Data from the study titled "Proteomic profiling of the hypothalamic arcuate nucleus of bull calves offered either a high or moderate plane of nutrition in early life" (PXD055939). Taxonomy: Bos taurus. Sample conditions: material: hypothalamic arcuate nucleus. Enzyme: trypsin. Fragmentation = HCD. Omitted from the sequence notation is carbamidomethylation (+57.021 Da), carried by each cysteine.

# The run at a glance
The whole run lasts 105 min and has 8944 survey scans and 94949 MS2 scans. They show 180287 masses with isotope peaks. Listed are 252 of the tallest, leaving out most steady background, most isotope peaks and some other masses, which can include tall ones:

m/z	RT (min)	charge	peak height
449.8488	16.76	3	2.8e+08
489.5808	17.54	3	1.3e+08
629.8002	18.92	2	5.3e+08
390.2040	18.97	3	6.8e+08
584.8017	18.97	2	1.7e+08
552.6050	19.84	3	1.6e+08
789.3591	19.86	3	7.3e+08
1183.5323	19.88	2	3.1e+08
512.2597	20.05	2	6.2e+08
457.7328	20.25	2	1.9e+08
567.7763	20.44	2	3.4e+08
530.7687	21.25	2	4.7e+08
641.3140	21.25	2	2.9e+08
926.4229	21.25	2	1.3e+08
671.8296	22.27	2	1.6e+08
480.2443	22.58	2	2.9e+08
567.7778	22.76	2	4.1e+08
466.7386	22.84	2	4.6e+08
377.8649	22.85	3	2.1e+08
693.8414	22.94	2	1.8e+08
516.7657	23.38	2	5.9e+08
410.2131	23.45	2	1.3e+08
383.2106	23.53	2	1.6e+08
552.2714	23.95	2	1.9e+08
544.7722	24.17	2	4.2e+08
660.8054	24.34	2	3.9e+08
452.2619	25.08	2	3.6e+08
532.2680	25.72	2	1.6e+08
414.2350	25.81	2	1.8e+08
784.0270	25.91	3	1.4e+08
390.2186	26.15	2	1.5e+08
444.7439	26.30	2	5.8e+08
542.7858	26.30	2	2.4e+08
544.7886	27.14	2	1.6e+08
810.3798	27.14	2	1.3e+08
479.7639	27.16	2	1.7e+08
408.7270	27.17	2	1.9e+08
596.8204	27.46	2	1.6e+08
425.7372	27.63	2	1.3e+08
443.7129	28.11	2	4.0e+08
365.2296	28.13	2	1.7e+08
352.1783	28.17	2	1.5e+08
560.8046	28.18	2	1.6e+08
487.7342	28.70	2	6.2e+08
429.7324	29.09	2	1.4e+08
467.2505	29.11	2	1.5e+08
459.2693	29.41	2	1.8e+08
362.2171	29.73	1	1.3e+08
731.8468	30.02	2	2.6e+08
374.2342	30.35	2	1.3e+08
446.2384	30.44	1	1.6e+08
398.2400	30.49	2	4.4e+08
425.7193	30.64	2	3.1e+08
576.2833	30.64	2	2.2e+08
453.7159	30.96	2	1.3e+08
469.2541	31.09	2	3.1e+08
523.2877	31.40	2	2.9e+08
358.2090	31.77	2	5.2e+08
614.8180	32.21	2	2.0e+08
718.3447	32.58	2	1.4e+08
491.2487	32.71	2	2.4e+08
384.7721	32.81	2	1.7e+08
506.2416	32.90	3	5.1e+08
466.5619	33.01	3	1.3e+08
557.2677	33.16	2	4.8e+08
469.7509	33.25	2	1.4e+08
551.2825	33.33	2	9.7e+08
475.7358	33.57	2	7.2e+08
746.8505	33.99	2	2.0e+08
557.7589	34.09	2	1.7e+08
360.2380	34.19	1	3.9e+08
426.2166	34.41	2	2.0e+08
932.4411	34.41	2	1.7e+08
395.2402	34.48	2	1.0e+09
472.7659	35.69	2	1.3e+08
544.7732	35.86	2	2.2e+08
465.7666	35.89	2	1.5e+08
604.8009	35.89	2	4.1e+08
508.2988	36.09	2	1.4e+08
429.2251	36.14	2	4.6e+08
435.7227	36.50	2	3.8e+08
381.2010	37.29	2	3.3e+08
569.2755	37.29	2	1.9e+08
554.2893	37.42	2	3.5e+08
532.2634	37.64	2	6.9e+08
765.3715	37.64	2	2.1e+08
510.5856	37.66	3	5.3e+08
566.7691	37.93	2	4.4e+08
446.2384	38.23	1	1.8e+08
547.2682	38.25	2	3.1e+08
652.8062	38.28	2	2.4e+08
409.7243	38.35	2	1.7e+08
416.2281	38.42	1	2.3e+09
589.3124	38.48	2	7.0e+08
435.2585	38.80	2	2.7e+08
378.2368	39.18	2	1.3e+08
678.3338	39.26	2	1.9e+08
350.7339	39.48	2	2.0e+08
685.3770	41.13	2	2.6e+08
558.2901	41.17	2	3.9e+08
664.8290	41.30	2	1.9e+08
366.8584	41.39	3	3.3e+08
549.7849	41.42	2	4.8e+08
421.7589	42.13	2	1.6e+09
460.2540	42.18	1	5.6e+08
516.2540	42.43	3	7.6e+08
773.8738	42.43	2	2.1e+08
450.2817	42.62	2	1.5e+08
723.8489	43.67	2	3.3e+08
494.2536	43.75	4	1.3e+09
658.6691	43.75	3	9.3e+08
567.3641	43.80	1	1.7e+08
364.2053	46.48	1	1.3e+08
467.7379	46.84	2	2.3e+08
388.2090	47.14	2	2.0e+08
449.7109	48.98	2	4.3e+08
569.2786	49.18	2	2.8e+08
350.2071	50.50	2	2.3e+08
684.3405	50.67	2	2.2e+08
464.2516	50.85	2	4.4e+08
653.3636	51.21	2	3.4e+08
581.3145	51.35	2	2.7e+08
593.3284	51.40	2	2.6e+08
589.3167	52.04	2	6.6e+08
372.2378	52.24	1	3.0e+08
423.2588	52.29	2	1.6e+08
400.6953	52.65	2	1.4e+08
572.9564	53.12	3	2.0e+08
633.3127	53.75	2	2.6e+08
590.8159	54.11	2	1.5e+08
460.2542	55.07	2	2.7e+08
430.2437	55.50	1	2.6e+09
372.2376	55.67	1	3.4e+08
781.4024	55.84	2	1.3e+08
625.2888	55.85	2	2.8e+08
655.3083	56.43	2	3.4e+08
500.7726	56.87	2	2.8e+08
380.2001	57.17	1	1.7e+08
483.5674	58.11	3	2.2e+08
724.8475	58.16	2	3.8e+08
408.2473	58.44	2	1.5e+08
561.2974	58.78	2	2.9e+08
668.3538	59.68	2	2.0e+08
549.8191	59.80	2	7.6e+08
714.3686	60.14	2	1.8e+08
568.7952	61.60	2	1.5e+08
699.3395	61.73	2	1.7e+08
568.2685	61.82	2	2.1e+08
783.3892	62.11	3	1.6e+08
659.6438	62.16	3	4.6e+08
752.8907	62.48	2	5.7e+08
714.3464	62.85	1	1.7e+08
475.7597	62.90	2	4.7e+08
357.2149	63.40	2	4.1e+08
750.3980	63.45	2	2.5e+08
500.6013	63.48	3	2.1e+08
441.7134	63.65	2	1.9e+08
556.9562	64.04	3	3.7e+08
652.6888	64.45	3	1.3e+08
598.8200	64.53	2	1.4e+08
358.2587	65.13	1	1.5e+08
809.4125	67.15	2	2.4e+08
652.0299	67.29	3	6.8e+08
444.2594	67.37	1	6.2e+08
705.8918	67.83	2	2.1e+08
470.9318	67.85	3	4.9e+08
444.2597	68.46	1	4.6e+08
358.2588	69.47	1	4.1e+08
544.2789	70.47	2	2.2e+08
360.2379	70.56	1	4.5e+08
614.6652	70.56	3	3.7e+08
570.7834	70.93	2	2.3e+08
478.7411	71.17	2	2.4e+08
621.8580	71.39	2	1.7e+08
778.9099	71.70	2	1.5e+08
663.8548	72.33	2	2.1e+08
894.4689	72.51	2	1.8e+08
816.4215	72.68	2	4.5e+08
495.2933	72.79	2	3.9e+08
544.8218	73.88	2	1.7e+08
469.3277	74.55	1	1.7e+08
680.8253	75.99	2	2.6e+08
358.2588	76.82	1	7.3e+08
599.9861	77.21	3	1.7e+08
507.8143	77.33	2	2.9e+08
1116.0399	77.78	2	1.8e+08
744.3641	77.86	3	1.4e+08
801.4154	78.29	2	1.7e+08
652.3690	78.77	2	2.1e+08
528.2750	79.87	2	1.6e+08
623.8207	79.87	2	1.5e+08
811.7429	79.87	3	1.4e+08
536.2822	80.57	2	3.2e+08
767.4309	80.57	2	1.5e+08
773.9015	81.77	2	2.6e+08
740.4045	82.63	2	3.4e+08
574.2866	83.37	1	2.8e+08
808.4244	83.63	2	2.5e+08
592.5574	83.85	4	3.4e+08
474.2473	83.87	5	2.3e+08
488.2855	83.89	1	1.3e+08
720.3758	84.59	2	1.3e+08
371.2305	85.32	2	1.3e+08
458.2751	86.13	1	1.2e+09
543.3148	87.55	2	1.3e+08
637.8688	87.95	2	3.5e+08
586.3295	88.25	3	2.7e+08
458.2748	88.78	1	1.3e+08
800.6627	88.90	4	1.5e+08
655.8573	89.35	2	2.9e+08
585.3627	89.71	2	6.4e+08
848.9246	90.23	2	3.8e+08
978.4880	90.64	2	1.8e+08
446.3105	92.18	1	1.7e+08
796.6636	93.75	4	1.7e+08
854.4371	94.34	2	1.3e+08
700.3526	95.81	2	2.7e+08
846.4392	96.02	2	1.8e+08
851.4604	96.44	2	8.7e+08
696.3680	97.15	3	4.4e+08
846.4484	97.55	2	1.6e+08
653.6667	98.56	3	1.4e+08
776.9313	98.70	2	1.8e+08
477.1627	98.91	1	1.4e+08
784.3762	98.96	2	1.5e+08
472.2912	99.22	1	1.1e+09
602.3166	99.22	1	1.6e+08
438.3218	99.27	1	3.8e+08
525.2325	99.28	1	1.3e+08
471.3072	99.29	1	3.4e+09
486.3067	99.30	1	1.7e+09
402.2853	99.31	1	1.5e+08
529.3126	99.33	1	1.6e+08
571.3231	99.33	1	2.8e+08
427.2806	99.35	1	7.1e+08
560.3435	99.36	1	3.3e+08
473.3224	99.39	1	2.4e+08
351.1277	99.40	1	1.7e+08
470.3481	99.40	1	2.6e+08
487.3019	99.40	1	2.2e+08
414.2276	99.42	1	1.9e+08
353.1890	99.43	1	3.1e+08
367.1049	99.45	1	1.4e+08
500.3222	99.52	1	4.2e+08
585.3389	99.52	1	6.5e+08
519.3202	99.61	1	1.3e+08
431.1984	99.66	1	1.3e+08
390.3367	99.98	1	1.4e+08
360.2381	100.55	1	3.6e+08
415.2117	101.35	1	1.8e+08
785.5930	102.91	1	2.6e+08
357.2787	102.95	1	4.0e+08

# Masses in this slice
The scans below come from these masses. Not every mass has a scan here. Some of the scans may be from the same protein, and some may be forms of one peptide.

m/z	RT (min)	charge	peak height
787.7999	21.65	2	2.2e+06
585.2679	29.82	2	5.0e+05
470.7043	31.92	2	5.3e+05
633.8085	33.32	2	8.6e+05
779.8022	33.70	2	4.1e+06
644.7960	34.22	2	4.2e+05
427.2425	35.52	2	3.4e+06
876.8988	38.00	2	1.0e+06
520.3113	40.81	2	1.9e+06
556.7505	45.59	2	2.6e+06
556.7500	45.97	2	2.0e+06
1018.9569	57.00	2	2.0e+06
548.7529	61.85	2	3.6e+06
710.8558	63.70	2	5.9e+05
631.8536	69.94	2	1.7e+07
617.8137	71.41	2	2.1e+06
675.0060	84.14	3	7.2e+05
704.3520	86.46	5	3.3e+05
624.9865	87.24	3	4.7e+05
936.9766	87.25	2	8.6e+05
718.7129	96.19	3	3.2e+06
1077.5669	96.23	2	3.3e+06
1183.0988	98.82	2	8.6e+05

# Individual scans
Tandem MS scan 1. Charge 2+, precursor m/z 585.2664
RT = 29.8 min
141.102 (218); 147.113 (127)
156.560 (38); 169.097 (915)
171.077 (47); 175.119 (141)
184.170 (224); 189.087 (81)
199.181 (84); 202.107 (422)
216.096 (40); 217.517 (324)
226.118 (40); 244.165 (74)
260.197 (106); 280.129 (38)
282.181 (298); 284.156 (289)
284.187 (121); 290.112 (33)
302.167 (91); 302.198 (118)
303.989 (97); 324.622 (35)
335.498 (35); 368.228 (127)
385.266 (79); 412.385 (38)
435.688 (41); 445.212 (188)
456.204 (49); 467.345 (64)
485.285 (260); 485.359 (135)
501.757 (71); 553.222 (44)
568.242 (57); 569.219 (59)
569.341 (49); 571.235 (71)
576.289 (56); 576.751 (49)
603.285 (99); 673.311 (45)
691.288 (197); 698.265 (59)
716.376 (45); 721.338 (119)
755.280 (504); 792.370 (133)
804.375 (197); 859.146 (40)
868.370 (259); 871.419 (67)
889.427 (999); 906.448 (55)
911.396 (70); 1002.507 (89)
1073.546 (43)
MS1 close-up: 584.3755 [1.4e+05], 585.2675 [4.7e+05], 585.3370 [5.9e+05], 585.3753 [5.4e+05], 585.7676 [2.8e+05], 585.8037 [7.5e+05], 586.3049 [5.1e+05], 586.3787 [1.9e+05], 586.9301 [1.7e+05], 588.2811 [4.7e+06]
Fragment annotation: y1 +R = 175.119; y4 +SM[+15.9949]C = 569.219; y5 +E = 698.265; y6 +G = 755.280; y7 +I = 868.370; b2 +ST = 189.087; b3 +I = 302.167; y6-CH4SO = 691.288; b2-H2O = 171.077; b3-H2O = 284.156; precursor-NH3^2 = 576.751
Match: STIIGESM[+15.9949]CR (0.99)
Source protein: Arginine--tRNA ligase, cytoplasmic (RARS1, A7YW98)

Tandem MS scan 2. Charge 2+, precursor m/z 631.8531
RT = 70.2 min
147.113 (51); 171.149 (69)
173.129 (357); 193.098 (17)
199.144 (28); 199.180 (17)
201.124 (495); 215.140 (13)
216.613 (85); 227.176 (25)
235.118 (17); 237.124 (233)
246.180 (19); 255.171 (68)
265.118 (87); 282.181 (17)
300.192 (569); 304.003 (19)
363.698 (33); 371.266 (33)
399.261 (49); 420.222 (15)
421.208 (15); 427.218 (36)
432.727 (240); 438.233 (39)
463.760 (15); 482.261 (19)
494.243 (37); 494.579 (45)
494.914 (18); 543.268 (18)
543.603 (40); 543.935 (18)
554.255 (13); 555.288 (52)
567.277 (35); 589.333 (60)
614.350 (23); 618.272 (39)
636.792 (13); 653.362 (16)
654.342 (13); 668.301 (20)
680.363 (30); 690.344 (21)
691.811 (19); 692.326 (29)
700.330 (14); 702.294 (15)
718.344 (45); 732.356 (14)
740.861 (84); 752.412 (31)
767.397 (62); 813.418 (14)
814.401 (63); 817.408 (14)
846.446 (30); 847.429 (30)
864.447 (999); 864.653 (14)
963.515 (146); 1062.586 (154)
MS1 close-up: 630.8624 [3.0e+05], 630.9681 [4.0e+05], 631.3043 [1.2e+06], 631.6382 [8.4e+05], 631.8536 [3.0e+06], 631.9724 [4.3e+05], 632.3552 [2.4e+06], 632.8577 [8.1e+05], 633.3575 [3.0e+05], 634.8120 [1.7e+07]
Fragment annotation: y1 +K = 147.113; y3 +QY = 438.233; y4 +E = 567.277; y5 +L = 680.363; y6 +S = 767.397; y7 +P = 864.447; y7^2 = 432.727; y8 +V = 963.515; y8^2 = 482.261; y9 +V = 1062.586; b2 +SI = 201.124; b3 +V = 300.192; b4 +V = 399.261; y3-H2O = 420.222; y3-NH3 = 421.208; b3-H2O = 282.181; a2 = 173.129; a4 = 371.266; int(VV-CO) = 171.149; int(VV) = 199.144; int(PSLE) = 427.218; int(PSLEQY) = 718.344
Match: SIVVPSLEQYK (0.99)
Source protein: Pro-MCH (PMCH, A1Z2Z3)

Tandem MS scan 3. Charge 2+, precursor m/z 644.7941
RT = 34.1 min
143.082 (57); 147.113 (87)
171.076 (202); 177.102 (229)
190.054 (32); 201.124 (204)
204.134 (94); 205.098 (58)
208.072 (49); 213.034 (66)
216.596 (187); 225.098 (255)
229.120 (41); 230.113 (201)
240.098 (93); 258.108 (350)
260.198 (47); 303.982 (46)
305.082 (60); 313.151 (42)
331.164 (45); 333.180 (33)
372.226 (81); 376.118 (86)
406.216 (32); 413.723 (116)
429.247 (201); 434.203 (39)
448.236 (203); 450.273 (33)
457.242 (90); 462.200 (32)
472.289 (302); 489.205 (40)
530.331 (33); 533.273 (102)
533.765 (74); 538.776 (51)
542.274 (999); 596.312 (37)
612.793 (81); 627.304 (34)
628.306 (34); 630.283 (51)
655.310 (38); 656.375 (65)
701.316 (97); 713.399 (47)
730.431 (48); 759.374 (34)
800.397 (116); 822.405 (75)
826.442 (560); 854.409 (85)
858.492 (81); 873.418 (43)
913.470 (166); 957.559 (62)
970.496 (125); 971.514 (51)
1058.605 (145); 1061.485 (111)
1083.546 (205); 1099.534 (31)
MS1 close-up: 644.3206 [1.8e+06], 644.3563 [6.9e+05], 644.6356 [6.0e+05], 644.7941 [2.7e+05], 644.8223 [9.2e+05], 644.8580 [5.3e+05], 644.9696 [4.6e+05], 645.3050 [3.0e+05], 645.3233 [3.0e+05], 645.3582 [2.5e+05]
Fragment annotation: y5 = 630.283; y6 +A = 701.316; y7 +V = 800.397; y8 +L = 913.470; y8^2 = 457.242; y10 +DA = 1099.534; b1 +[+42.0106]-M[+15.9949] = 190.054; b2 +D = 305.082; b3 +A = 376.118; b4 +L = 489.205; y8-H2O^2 = 448.236; precursor-CH4SO^2 = 612.793
Match: [+42.0106]-M[+15.9949]DALVAHCSAR (0.90)
Source protein: Arginine--tRNA ligase, cytoplasmic (RARS1, A7YW98)
Apparently also in the isolation window: TQTVQAHYVLK (2+, m/z 644.36): y1 = 147.113; b2 = 230.113; y2 = 260.198; b3 = 331.164; y6 = 730.431; y7 = 858.492; y8 = 957.559; y9 = 1058.605

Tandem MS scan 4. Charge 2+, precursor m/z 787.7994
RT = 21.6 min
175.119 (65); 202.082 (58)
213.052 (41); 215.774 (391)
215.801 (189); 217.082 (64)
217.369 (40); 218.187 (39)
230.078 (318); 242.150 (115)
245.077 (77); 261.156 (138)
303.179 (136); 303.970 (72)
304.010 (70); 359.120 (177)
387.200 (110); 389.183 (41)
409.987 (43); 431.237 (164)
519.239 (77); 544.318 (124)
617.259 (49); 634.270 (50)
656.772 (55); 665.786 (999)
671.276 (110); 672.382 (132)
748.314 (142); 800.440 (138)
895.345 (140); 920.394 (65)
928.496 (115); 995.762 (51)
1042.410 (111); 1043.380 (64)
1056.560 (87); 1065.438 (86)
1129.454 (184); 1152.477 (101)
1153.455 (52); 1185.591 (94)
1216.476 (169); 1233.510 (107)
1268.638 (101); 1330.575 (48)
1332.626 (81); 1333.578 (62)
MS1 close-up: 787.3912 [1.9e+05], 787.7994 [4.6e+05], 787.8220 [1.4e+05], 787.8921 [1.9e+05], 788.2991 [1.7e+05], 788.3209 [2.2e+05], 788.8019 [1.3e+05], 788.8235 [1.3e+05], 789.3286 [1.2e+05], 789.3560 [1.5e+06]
Fragment annotation: y2 +NK = 261.156; y4 +EE = 519.239; y5 +D = 634.270; y6 +N = 748.314; y7 +M[+15.9949] = 895.345; y8 +F = 1042.410; y9 +S = 1129.454; y10 +S = 1216.476; b2 +ND = 230.078; b3 +E = 359.120; y10-CH4SO = 1152.477; b2-NH3 = 213.052; a2 = 202.082
Match: NDESSFM[+15.9949]NDEENK (0.99)
Source protein: Pro-MCH (PMCH, A1Z2Z3)
Apparently also in the isolation window: LQM[+15.9949]EQQQQLQQR (2+, m/z 787.39): y1 = 175.119; b2 = 242.150; y2 = 303.179; b3 = 389.183; y3 = 431.237; y4 = 544.318; y5 = 672.382; y6 = 800.440; y7 = 928.496; y8 = 1056.560; y9 = 1185.591; y10 = 1332.626

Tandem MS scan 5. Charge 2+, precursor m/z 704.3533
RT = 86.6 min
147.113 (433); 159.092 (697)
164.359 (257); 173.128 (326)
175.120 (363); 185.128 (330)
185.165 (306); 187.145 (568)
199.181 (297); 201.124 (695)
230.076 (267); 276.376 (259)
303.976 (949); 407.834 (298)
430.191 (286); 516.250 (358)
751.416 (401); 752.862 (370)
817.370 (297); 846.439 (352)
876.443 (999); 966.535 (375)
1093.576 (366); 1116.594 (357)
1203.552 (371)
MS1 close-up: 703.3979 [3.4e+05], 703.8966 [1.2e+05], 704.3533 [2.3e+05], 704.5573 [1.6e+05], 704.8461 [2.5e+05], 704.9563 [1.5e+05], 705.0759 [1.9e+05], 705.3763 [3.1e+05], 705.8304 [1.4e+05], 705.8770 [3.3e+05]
Fragment annotation: -
Match: none found

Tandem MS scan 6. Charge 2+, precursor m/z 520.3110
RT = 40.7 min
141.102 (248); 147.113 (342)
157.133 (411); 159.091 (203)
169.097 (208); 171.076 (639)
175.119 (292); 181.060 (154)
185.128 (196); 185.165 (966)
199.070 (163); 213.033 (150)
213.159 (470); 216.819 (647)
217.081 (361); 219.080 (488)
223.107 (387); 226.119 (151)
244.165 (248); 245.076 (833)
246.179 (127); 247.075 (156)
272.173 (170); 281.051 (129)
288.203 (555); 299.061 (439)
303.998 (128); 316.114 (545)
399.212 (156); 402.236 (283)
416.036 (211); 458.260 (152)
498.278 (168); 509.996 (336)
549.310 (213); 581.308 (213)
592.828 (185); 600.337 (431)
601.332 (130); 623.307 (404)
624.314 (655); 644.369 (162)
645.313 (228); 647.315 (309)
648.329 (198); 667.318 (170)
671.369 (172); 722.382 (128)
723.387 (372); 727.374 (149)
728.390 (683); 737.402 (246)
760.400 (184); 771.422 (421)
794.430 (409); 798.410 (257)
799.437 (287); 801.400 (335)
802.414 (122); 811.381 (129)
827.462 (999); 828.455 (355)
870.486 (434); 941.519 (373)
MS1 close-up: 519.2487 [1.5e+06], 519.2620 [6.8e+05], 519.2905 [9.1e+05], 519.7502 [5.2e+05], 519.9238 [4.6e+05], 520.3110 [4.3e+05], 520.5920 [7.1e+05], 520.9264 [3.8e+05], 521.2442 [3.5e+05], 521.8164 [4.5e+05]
Fragment annotation: y1 +K = 147.113; y2 +V = 246.179; y5 +PQE = 600.337; y6 +A = 671.369; y7 +G = 728.390; y8 +V = 827.462; b2 +LV = 213.159; b8 = 794.430; a2 = 185.165; int(GAP) = 226.119
Match: LVVGAPQEVK (0.99)
Source protein: Integrin subunit alpha M (ITGAM, A0AAA9TSI5)
Apparently also in the isolation window: LAQSNGWGVM[+15.9949]VSHR (3+, m/z 519.92): y1 = 175.119; b2 = 185.128; y3 = 399.212; y4 = 498.278; y5 = 645.313; y7 = 801.400

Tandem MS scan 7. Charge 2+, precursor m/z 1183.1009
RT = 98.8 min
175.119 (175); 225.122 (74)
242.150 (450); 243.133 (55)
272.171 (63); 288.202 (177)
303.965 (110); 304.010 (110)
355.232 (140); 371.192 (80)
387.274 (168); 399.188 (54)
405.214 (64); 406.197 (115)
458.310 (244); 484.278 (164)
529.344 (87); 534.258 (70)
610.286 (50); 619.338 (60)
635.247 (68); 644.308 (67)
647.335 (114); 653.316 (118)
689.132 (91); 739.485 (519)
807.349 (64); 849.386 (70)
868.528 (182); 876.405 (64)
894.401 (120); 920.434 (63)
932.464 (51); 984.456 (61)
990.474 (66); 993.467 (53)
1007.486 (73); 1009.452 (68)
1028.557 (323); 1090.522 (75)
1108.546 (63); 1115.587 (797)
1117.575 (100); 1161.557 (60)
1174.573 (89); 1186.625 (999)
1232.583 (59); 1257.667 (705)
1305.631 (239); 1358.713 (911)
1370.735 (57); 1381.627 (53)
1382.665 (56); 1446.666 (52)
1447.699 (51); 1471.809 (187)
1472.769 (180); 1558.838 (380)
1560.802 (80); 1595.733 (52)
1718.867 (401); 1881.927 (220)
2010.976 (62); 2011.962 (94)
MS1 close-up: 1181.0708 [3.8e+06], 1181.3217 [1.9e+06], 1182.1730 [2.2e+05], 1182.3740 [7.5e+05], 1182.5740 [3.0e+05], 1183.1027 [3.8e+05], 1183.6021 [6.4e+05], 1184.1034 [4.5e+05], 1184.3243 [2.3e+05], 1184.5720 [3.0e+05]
Fragment annotation: y1 +R = 175.119; y2 +L = 288.202; y3 +V = 387.274; y4 +A = 458.310; y5 +A = 529.344; y7 +PL = 739.485; y8 +E = 868.528; y9 +C = 1028.557; y10 +S = 1115.587; y11 +A = 1186.625; y12 +A = 1257.667; y13 +T = 1358.713; y14 +L = 1471.809; y15 +S = 1558.838; y16 +C = 1718.867; y17 +Y = 1881.927; y18 +E = 2010.976; b2 +LQ = 242.150; b3 +L = 355.232; b4 +E = 484.278; b5 +Y = 647.335; b7 +CS = 894.401; b8 +L = 1007.486; b9 +T = 1108.546; y17-H2O^2 = 932.464; b2-NH3 = 225.122; b7-H2O = 876.405; b8-NH3 = 990.474; b9-H2O = 1090.522; b10-H2O = 1161.557; b11-H2O = 1232.583; precursor-NH3^2 = 1174.573; int(LE) = 243.133; int(QLE) = 371.192; int(LEY) = 406.197; int(QLEY) = 534.258; y18 13C = 2011.962
Match: LQLEYCSLTAASCEPLAAVLR (0.99)
Source protein: Ribonuclease inhibitor (RNH1, A0AAA9SSX1)

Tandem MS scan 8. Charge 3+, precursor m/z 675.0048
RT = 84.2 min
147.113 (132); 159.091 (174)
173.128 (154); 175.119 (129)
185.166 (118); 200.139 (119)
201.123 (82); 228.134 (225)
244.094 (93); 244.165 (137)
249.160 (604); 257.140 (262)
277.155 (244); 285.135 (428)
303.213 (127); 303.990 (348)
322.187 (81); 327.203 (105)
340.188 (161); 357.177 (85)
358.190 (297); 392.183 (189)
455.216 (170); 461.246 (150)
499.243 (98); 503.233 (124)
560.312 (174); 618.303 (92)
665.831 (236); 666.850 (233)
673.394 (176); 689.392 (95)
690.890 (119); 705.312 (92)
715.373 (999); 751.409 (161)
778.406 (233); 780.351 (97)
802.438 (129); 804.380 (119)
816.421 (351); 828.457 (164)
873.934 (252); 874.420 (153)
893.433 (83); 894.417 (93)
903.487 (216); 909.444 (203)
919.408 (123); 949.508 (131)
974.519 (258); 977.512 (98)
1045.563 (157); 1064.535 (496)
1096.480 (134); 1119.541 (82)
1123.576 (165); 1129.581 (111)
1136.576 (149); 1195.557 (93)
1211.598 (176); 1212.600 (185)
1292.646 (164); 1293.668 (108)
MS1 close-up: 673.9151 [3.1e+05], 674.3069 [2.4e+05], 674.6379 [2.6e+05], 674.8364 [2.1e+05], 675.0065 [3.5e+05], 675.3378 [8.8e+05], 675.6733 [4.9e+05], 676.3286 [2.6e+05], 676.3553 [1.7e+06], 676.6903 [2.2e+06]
Fragment annotation: y1 +K = 147.113; y2 +R = 303.213; y6 = 715.373; y6^2 = 358.190; y7 +I = 828.457; y10 +SDV = 1129.581; y11 +Y = 1292.646; y14^2 +PLE = 816.421; y15^2 +D = 873.934; b2 +YL = 277.155; b3 +D = 392.183; b7 = 894.417; b9 +SD = 1096.480; b10 +V = 1195.557; a2 = 249.160; int(PLE) = 340.188; int(DPLE) = 455.216; int(PLEYSD) = 705.312
Match: YLDPLEYSDVIPEADRK (0.99)
Source protein: Integrin subunit alpha M (ITGAM, A0AAA9TSI5)

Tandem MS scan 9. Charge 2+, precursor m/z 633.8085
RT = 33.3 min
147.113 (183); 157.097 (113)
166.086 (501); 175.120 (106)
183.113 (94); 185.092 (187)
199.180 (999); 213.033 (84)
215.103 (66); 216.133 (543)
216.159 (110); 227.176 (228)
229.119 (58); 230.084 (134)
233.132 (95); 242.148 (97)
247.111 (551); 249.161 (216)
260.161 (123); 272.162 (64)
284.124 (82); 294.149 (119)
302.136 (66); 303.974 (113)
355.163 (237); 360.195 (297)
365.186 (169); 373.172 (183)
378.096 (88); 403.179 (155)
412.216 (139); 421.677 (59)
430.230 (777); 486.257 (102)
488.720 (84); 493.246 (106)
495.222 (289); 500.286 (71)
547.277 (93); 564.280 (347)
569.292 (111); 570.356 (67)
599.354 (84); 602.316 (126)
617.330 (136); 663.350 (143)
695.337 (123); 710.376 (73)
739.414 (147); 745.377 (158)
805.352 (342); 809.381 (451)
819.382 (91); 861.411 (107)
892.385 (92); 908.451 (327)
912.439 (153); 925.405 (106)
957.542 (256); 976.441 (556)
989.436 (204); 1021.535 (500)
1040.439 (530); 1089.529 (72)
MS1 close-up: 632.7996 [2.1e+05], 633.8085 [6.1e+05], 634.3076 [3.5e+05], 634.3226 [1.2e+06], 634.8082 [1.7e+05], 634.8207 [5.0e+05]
Fragment annotation: y1 +K = 147.113; y2 +M[+15.9949] = 294.149; y3 +A = 365.186; y4 +Q = 493.246; y5 +A = 564.280; y6 +V = 663.350; y8 +DM[+15.9949] = 925.405; y9 +D = 1040.439; b2 +LI = 227.176; y5-CH4SO = 500.286; y6-CH4SO = 599.354; y8-CH4SO = 861.411; y9-CH4SO = 976.441; y10-CH4SO = 1089.529; b7-CH4SO = 710.376; a2 = 199.180; int(DDM[+15.9949]) = 378.096
Match: LIDDM[+15.9949]VAQAM[+15.9949]K (0.99)
Source protein: Isocitrate dehydrogenase [NADP] cytoplasmic (IDH1, Q9XSG3)
Apparently also in the isolation window: VM[+15.9949]LVNSM[+15.9949]NTVK (2+, m/z 634.32): b2 = 247.111; b3 = 360.195; y6 = 695.337; y7 = 809.381; y8 = 908.451; y9 = 1021.535

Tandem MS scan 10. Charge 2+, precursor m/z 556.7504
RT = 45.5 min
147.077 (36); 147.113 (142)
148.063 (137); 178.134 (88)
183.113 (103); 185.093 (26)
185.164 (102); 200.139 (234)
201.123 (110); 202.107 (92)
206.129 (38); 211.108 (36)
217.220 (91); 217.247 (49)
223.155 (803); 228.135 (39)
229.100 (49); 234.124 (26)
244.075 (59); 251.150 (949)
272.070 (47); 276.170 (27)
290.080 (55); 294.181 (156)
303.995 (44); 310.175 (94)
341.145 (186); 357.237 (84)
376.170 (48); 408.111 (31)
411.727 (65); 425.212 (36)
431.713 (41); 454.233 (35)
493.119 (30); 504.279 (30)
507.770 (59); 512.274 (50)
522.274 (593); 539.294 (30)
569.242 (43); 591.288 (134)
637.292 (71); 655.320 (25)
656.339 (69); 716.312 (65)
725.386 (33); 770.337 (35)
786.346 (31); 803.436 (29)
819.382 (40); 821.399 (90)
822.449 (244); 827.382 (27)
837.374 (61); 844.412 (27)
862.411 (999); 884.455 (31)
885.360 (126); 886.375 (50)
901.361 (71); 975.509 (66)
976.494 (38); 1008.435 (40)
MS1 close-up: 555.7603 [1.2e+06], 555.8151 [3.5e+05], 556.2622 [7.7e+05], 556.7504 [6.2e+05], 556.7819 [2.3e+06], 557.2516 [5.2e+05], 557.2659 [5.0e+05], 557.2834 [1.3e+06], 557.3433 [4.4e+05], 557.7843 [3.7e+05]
Fragment annotation: y1 +K = 147.113; y2 +F = 294.181; y5 +DM[+15.9949]V = 655.320; y6 +D = 770.337; y7 +D = 885.360; b2 +NL = 228.135; y2-H2O = 276.170; y5-H2O = 637.292; b2-NH3 = 211.108; a2 = 200.139
Match: NLDDDM[+15.9949]VFK (0.90)
Source protein: Pro-MCH (PMCH, A1Z2Z3)
Apparently also in the isolation window: HLPQDPMFK (2+, m/z 556.78): b2 = 251.150; y4 = 522.274; b5 = 591.288; b7 = 819.382; y7 = 862.411

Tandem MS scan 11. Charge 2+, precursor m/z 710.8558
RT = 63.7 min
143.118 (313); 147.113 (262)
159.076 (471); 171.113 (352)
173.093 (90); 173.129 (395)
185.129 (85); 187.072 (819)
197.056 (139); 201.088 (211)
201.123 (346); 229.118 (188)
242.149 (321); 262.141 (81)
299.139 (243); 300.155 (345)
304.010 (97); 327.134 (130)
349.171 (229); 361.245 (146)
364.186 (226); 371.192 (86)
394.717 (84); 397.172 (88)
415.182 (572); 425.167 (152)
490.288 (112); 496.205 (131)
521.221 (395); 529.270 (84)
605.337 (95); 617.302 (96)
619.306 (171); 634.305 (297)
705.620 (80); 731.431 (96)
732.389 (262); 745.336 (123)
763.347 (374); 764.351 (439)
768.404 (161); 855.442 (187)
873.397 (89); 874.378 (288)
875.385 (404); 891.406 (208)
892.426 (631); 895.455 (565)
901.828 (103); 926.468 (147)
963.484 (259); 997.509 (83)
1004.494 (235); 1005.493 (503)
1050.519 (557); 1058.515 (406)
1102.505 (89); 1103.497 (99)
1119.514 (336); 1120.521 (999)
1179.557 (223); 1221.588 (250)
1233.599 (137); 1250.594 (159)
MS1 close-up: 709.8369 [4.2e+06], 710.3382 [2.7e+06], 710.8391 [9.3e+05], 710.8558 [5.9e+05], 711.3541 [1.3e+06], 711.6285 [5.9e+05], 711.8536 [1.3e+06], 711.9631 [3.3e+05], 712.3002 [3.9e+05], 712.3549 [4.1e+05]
Fragment annotation: y1 +K = 147.113; y3 +TL = 361.245; y4 +E = 490.288; y8 = 963.484; y9 +S = 1050.519; y10 +E = 1179.557; y11 +A = 1250.594; b2 +GL = 171.113; b3 +A = 242.149; b4 +E = 371.192; a2 = 143.118
Match: GLAESACQ[+0.9840]LETLK (0.85); or something else (0.15)
Source protein: Ribonuclease inhibitor (RNH1, A0AAA9SSX1)

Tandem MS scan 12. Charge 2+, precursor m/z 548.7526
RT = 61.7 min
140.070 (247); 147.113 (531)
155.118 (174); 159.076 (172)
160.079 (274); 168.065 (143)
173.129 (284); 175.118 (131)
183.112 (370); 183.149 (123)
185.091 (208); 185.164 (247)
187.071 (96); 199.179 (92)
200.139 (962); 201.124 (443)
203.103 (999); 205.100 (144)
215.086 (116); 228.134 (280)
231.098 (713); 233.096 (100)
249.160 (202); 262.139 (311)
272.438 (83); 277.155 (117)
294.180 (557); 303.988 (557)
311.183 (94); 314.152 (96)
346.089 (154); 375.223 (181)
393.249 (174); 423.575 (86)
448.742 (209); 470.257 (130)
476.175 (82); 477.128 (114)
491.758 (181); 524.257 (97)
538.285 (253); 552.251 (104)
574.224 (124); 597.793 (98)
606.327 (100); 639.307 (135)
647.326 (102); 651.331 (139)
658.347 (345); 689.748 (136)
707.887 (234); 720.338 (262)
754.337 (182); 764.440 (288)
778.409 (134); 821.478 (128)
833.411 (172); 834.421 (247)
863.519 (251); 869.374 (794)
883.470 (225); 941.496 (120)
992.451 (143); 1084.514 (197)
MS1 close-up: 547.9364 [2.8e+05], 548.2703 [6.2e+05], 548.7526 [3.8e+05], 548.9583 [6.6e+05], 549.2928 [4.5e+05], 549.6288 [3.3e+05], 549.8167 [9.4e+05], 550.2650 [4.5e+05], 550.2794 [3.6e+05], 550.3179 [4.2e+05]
Relative to scan 10, the neutral mass is about 16.00 Da lighter. The peaks in common include scan 10's b2, y1 and y2. Moved by the same mass: that scan's y6 to 754.337, y7 to 869.374.
Fragment annotation: y1 +K = 147.113; y2 +F = 294.180; y3 +V = 393.249; y5 +DM = 639.307; y6 +D = 754.337; y7 +D = 869.374; b2 +NL = 228.134; y2-NH3 = 277.155; a2 = 200.139; int(DDD) = 346.089; int(DDDM) = 477.128
Match: NLDDDMVFK (0.99)
Source protein: Pro-MCH (PMCH, A1Z2Z3)

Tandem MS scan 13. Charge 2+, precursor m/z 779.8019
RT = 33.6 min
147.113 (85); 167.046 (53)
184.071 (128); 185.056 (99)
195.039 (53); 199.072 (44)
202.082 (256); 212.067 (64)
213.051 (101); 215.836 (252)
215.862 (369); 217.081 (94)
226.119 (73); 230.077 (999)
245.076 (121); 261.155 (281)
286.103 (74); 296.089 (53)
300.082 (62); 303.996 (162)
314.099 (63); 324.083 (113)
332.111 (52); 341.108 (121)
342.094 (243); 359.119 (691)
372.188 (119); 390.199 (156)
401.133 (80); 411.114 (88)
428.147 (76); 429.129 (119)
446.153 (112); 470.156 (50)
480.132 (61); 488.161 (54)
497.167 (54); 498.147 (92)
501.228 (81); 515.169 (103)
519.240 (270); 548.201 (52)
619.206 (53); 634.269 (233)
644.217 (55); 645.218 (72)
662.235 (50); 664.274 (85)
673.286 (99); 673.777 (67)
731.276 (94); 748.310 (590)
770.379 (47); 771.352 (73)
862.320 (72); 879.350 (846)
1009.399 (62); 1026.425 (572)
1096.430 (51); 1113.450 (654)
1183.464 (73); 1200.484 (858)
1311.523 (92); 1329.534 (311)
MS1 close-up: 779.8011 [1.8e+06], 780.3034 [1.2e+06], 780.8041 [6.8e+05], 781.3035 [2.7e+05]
Against scan 4, the neutral mass is about 15.99 Da lighter. The peaks in common include that scan's b2, b3, y2, y4, y5 and y6. Shifted by that mass: scan 4's y7 to 879.350, y8 to 1026.425, y9 to 1113.450, y10 to 1200.484.
Fragment annotation: y1 +K = 147.113; y2 +N = 261.155; y3 +E = 390.199; y4 +E = 519.240; y5 +D = 634.269; y6 +N = 748.310; y7 +M = 879.350; y8 +F = 1026.425; y9 +S = 1113.450; y10 +S = 1200.484; y11 +E = 1329.534; b2 +ND = 230.077; b3 +E = 359.119; b4 +S = 446.153; y3-H2O = 372.188; y4-H2O = 501.228; y6-NH3 = 731.276; y7-NH3 = 862.320; y8-NH3 = 1009.399; y9-NH3 = 1096.430; y10-NH3 = 1183.464; y11-H2O = 1311.523; b2-H2O = 212.067; b2-NH3 = 213.051; b3-H2O = 341.108; b3-NH3 = 342.094; b4-H2O = 428.147; b4-NH3 = 429.129; b5-H2O = 515.169; b6-H2O = 662.235; a2 = 202.082; int(ES-H2O) = 199.072; int(ES) = 217.081; int(DE) = 245.076; int(DES-H2O) = 314.099; int(DES) = 332.111; int(NDEE) = 488.161
Match: NDESSFMNDEENK (0.99)
Source protein: Pro-MCH (PMCH, A1Z2Z3)

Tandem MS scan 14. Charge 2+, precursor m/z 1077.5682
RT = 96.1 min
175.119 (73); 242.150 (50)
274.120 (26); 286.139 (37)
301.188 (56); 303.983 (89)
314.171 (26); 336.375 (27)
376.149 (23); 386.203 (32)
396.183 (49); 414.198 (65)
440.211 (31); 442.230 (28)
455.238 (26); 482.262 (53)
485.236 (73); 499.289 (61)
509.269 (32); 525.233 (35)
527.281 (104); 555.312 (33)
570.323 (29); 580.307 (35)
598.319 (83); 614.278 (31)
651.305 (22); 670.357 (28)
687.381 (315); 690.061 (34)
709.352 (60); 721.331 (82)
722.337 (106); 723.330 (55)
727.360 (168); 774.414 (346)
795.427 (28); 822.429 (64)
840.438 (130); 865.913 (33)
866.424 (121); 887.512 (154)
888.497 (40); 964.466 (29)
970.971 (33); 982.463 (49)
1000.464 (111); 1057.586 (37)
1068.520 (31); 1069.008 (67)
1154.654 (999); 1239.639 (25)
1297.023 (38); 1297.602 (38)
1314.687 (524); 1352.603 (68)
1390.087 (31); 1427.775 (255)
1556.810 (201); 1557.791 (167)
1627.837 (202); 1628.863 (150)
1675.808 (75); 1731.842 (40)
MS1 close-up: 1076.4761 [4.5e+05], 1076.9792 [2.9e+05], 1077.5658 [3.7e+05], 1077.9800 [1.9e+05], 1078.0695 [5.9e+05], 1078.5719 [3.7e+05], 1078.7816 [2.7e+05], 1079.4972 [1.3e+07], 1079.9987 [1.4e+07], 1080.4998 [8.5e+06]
Fragment annotation: y1 +R = 175.119; y6 = 687.381; y7 +S = 774.414; y8 +L = 887.512; y10 +GL = 1057.586; y11 +P = 1154.654; y12 +C = 1314.687; y13 +L = 1427.775; y14 +E = 1556.810; y15 +A = 1627.837; b3 +LGD = 286.139; b5 +AG = 414.198; b6 +L = 527.281; b7 +A = 598.319; b8 +E = 727.360; b9 +L = 840.438; b10 +C = 1000.464; y6-NH3 = 670.357; b5-H2O = 396.183; b6-H2O = 509.269; b7-H2O = 580.307; b8-H2O = 709.352; b9-H2O = 822.429; b10-H2O = 982.463; a5 = 386.203; a6 = 499.289; a7 = 570.323; int(QL) = 242.150; int(LC) = 274.120; int(LAE) = 314.171
Match: LGDAGLAELCPGLLSPSSQLR (0.99)
Source protein: Ribonuclease inhibitor (RNH1, A0AAA9SSX1)

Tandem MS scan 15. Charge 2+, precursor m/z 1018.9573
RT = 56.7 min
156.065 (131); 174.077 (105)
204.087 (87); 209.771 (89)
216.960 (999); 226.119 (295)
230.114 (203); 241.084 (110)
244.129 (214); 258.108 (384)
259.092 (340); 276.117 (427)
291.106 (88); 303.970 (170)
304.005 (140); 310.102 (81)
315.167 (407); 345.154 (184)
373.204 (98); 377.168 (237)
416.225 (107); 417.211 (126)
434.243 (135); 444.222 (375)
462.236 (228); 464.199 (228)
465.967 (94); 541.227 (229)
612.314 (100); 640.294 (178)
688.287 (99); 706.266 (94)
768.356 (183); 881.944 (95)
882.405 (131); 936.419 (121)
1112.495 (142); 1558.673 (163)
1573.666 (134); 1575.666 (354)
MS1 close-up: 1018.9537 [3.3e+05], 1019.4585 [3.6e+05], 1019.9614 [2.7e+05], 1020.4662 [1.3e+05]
Fragment annotation: y2 +QE = 276.117; y3 +T = 377.168; y4 +S = 464.199; y14 = 1575.666; b3 +GSV = 244.129; b4 +A = 315.167; b5 +F = 462.236; y2-H2O = 258.108; y2-NH3 = 259.092; y14-NH3 = 1558.673; b3-H2O = 226.119; b5-H2O = 444.222; b7-H2O = 612.314; a5 = 434.243; int(TQ) = 230.114; int(PAENE) = 541.227; int(PAENEV) = 640.294
Match: GSVAFPAENEVQNTESTQE (0.90)
Source protein: Pro-MCH (PMCH, A1Z2Z3)

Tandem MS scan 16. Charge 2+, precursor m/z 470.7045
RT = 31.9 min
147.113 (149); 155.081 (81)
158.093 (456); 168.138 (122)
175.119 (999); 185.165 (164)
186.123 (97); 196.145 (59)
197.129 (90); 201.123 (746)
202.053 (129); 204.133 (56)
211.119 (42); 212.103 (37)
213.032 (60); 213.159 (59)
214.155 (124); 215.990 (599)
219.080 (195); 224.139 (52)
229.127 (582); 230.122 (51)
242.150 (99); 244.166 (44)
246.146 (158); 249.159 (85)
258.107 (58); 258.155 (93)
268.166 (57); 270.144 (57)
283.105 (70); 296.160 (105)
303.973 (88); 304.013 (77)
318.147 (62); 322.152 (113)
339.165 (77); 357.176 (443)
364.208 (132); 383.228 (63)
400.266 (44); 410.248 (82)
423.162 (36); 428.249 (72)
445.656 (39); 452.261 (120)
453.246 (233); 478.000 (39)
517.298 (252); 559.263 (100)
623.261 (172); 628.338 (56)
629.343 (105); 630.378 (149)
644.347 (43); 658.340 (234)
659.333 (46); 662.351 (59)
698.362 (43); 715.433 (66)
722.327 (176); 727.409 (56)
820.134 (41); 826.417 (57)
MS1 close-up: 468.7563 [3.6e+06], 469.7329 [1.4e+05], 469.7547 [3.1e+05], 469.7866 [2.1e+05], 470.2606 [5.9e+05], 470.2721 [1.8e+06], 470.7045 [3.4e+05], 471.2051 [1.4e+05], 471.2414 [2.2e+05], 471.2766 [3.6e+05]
Fragment annotation: y1 +R = 175.119; y2 +M[+15.9949] = 322.152; y4 +WD = 623.261; y5 +V = 722.327; b2 +AM[+15.9949] = 219.080; b3 +V = 318.147; y1-NH3 = 158.093; y2-CH4SO = 258.155; y4-CH4SO = 559.263; b2-CH4SO = 155.081
Match: AM[+15.9949]VWDM[+15.9949]R (0.95)
Source protein: Guanine nucleotide-binding protein subunit beta-5 (GNB5, A0A3S5ZPL0)

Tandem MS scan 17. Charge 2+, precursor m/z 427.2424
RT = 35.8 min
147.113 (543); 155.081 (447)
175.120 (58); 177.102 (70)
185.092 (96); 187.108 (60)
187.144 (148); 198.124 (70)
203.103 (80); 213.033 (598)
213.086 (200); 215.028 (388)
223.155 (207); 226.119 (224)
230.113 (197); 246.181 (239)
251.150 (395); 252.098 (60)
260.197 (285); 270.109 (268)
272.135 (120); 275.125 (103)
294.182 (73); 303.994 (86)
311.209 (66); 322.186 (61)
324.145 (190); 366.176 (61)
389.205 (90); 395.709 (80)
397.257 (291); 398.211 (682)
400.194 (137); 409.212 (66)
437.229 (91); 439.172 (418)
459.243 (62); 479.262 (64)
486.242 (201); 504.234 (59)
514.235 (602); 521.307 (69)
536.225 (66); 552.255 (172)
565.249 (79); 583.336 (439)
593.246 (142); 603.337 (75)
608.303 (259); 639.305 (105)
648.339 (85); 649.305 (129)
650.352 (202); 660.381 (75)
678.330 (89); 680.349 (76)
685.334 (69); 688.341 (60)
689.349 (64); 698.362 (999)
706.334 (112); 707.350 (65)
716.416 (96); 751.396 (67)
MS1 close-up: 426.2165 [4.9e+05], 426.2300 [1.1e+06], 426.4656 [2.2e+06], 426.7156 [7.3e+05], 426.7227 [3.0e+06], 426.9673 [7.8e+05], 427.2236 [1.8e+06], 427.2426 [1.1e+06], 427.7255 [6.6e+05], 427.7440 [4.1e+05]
Fragment annotation: y1 +K = 147.113; y2 +V = 246.181; y5 +DIE = 603.337; y6 +L = 716.416; b2 +HL = 251.150; b3 +D = 366.176; b4 +I = 479.262; b5 +E = 608.303; a2 = 223.155
Match: HLDIEVK (0.98)
Source protein: Coiled-coil-helix-coiled-coil-helix domain containing 3 (CHCHD3, A0AAA9S6M2)

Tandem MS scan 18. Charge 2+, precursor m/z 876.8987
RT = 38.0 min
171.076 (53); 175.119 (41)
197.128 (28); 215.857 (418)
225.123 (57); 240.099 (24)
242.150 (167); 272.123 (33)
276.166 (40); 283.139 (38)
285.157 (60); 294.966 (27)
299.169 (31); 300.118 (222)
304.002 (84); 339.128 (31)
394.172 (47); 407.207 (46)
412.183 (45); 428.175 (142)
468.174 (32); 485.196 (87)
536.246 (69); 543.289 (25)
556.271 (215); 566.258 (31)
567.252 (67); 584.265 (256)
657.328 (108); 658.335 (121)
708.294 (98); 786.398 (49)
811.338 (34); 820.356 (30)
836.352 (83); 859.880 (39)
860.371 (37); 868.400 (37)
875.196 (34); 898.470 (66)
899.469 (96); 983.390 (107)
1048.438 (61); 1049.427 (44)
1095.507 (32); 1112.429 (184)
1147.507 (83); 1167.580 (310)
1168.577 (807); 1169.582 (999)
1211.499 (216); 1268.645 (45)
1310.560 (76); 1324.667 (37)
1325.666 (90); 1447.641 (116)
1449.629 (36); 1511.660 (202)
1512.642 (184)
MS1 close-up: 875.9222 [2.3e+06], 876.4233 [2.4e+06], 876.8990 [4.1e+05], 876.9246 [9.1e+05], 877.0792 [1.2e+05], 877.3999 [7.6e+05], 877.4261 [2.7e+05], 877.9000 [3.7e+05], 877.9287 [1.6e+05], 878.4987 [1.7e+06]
Fragment annotation: y1 +R = 175.119; y2 +T = 276.166; y3 +M = 407.207; y4 +E = 536.246; y6 +GD = 708.294; y7 +Q = 836.352; y8 +M[+15.9949] = 983.390; y9 +E = 1112.429; y10 +V = 1211.499; y11 +V = 1310.560; y14 +GGS = 1511.660; y15^2 +Q = 820.356; b2 +IQ = 242.150; b3 +G = 299.169; y9-CH4SO = 1048.438; y10-CH4SO = 1147.507; y14-CH4SO = 1447.641; y15-H2O^2 = 811.338; b2-NH3 = 225.123; precursor-NH3^2 = 868.400
Match: IQGGSVVEM[+15.9949]QGDEMTR (0.99)
Source protein: Isocitrate dehydrogenase [NADP] cytoplasmic (IDH1, Q9XSG3)

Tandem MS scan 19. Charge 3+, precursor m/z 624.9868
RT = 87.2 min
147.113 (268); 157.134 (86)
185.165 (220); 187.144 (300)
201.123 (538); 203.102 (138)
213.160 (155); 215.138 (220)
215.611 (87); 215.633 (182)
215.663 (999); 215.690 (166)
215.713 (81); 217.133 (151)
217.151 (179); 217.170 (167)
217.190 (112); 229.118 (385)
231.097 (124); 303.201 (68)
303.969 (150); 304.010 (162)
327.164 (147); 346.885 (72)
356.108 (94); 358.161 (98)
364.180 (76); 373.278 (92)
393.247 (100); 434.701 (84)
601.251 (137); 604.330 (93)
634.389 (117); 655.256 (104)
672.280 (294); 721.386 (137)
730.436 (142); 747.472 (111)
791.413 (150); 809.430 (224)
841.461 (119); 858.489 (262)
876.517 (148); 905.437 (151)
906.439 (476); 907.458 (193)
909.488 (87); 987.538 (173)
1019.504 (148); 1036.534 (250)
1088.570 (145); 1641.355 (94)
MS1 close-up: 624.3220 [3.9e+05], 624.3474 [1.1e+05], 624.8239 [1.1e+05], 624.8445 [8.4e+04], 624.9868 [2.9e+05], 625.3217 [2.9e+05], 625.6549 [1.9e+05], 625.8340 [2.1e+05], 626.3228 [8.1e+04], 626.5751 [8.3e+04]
Fragment annotation: y1 +K = 147.113; y3 +LI = 373.278; y3^2 = 187.144; y6 +DLE = 730.436; y7 +Q = 858.489; y8 +E = 987.538; y9 +T = 1088.570; b5 = 601.251; b6 +A = 672.280; y7-NH3 = 841.461; b3-NH3 = 356.108; b6-NH3 = 655.256; int(DLE) = 358.161
Match: QEDEVAITEQDLELIK (0.99)
Source protein: Syntaxin-12 (STX12, A7MAZ2)

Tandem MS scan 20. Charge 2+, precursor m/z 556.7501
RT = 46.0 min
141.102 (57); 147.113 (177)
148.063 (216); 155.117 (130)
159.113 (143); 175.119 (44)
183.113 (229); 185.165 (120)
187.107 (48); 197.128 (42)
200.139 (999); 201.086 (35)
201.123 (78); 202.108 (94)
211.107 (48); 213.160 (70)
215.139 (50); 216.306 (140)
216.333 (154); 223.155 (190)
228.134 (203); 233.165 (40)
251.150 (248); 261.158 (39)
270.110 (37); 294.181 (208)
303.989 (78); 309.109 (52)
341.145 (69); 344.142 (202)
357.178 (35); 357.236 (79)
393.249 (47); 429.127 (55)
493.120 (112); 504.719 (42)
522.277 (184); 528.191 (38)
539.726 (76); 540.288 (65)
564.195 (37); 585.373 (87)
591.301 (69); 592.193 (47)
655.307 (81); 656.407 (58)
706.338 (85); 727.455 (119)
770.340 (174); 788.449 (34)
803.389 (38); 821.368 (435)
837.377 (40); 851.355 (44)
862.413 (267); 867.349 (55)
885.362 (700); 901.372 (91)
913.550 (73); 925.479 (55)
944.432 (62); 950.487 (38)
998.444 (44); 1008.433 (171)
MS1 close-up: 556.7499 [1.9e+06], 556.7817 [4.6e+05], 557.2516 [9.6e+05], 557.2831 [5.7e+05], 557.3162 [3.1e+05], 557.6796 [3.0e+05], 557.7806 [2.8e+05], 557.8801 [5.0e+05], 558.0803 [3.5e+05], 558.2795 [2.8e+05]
The same precursor as scan 10. The peaks in common include scan 10's b2, y1, y2, y5, y6 and y7.
Fragment annotation: y1 +K = 147.113; y2 +F = 294.181; y3 +V = 393.249; y4 +M[+15.9949] = 540.288; y5 +D = 655.307; y6 +D = 770.340; y7 +D = 885.362; y8 +L = 998.444; b2 +NL = 228.134; y4-H2O = 522.277; y6-CH4SO = 706.338; y7-CH4SO = 821.368; y7-H2O = 867.349; b2-NH3 = 211.107; a2 = 200.139; int(LDD) = 344.142; int(DDDM[+15.9949]) = 493.120
Match: NLDDDM[+15.9949]VFK (0.99)
Source protein: Pro-MCH (PMCH, A1Z2Z3)

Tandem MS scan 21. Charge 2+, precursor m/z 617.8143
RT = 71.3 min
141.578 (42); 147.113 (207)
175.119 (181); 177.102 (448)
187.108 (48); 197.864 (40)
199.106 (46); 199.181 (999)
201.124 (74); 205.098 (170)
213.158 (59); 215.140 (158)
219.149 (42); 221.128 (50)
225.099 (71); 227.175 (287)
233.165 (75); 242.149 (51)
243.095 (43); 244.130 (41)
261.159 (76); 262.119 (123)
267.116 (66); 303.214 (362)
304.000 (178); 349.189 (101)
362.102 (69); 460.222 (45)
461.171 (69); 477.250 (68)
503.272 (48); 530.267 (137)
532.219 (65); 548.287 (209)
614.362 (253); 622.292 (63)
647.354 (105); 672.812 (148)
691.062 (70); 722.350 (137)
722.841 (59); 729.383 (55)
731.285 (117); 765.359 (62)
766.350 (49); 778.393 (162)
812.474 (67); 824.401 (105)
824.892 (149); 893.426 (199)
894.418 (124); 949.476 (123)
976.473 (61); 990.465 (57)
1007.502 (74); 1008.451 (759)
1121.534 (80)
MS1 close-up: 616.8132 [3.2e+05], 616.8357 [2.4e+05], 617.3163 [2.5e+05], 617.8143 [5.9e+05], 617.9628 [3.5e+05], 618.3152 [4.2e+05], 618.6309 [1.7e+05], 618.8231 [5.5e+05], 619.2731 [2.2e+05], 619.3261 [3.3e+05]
Relative to scan 9, this peptide measures about 31.99 Da lighter. Recurring here: that scan's b2 and y1. Moved by the same mass: that scan's y8 to 893.426, y9 to 1008.451.
Fragment annotation: y1 +K = 147.113; y3 +AM = 349.189; y4 +Q = 477.250; y5 +A = 548.287; y6 +V = 647.354; y7 +M = 778.393; y8 +D = 893.426; y9 +D = 1008.451; y10 +I = 1121.534; b2 +LI = 227.175; y4-NH3 = 460.222; a2 = 199.181; int(DDM) = 362.102; int(DDMV) = 461.171
Match: LIDDMVAQAMK (0.99)
Source protein: Isocitrate dehydrogenase [NADP] cytoplasmic (IDH1, Q9XSG3)

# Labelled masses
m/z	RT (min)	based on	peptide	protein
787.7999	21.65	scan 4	NDESSFM[+15.9949]NDEENK	PMCH
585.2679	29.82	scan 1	STIIGESM[+15.9949]CR	RARS1
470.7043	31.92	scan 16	AM[+15.9949]VWDM[+15.9949]R	GNB5
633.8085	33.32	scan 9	LIDDM[+15.9949]VAQAM[+15.9949]K	IDH1
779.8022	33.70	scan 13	NDESSFMNDEENK	PMCH
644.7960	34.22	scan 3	[+42.0106]-M[+15.9949]DALVAHCSAR	RARS1
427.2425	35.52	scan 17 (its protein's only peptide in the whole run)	HLDIEVK	CHCHD3 (rests on one peptide)
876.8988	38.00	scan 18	IQGGSVVEM[+15.9949]QGDEMTR	IDH1
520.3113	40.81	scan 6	LVVGAPQEVK	ITGAM
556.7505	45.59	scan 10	NLDDDM[+15.9949]VFK	PMCH
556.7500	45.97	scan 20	NLDDDM[+15.9949]VFK	PMCH
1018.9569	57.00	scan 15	GSVAFPAENEVQNTESTQE	PMCH
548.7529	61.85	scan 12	NLDDDMVFK	PMCH
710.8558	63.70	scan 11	GLAESACQ[+0.9840]LETLK	RNH1
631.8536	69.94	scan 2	SIVVPSLEQYK	PMCH
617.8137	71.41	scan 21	LIDDMVAQAMK	IDH1
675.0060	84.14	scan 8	YLDPLEYSDVIPEADRK	ITGAM
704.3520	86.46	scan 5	not assigned	-
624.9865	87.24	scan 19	QEDEVAITEQDLELIK	STX12
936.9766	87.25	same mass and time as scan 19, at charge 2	QEDEVAITEQDLELIK	STX12
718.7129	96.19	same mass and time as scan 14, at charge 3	LGDAGLAELCPGLLSPSSQLR	RNH1
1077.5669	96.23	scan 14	LGDAGLAELCPGLLSPSSQLR	RNH1
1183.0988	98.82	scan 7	LQLEYCSLTAASCEPLAAVLR	RNH1

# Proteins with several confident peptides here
- Scans 1 and 3: 2 peptides of Arginine--tRNA ligase, cytoplasmic (RARS1, A7YW98). These scans cover residues 1-11 and 214-223 of its 660 residues.
- Scans 2, 4, 10, 12, 13, 15 and 20: 4 peptides of Pro-MCH (PMCH, A1Z2Z3). These scans cover residues 32-40, 57-80 and 110-128 of its 165 residues.
- Scans 6 and 8: 2 peptides of Integrin subunit alpha M (ITGAM, A0AAA9TSI5). These scans cover residues 46-55 and 262-278 of its 1152 residues.
- Scans 7, 11 and 14: 3 peptides of Ribonuclease inhibitor (RNH1, A0AAA9SSX1). These scans cover residues 216-236, 262-274 and 308-328 of its 530 residues.
- Scans 9, 18 and 21: 2 peptides of Isocitrate dehydrogenase [NADP] cytoplasmic (IDH1, Q9XSG3). These scans cover residues 5-20 and 250-260 of its 414 residues.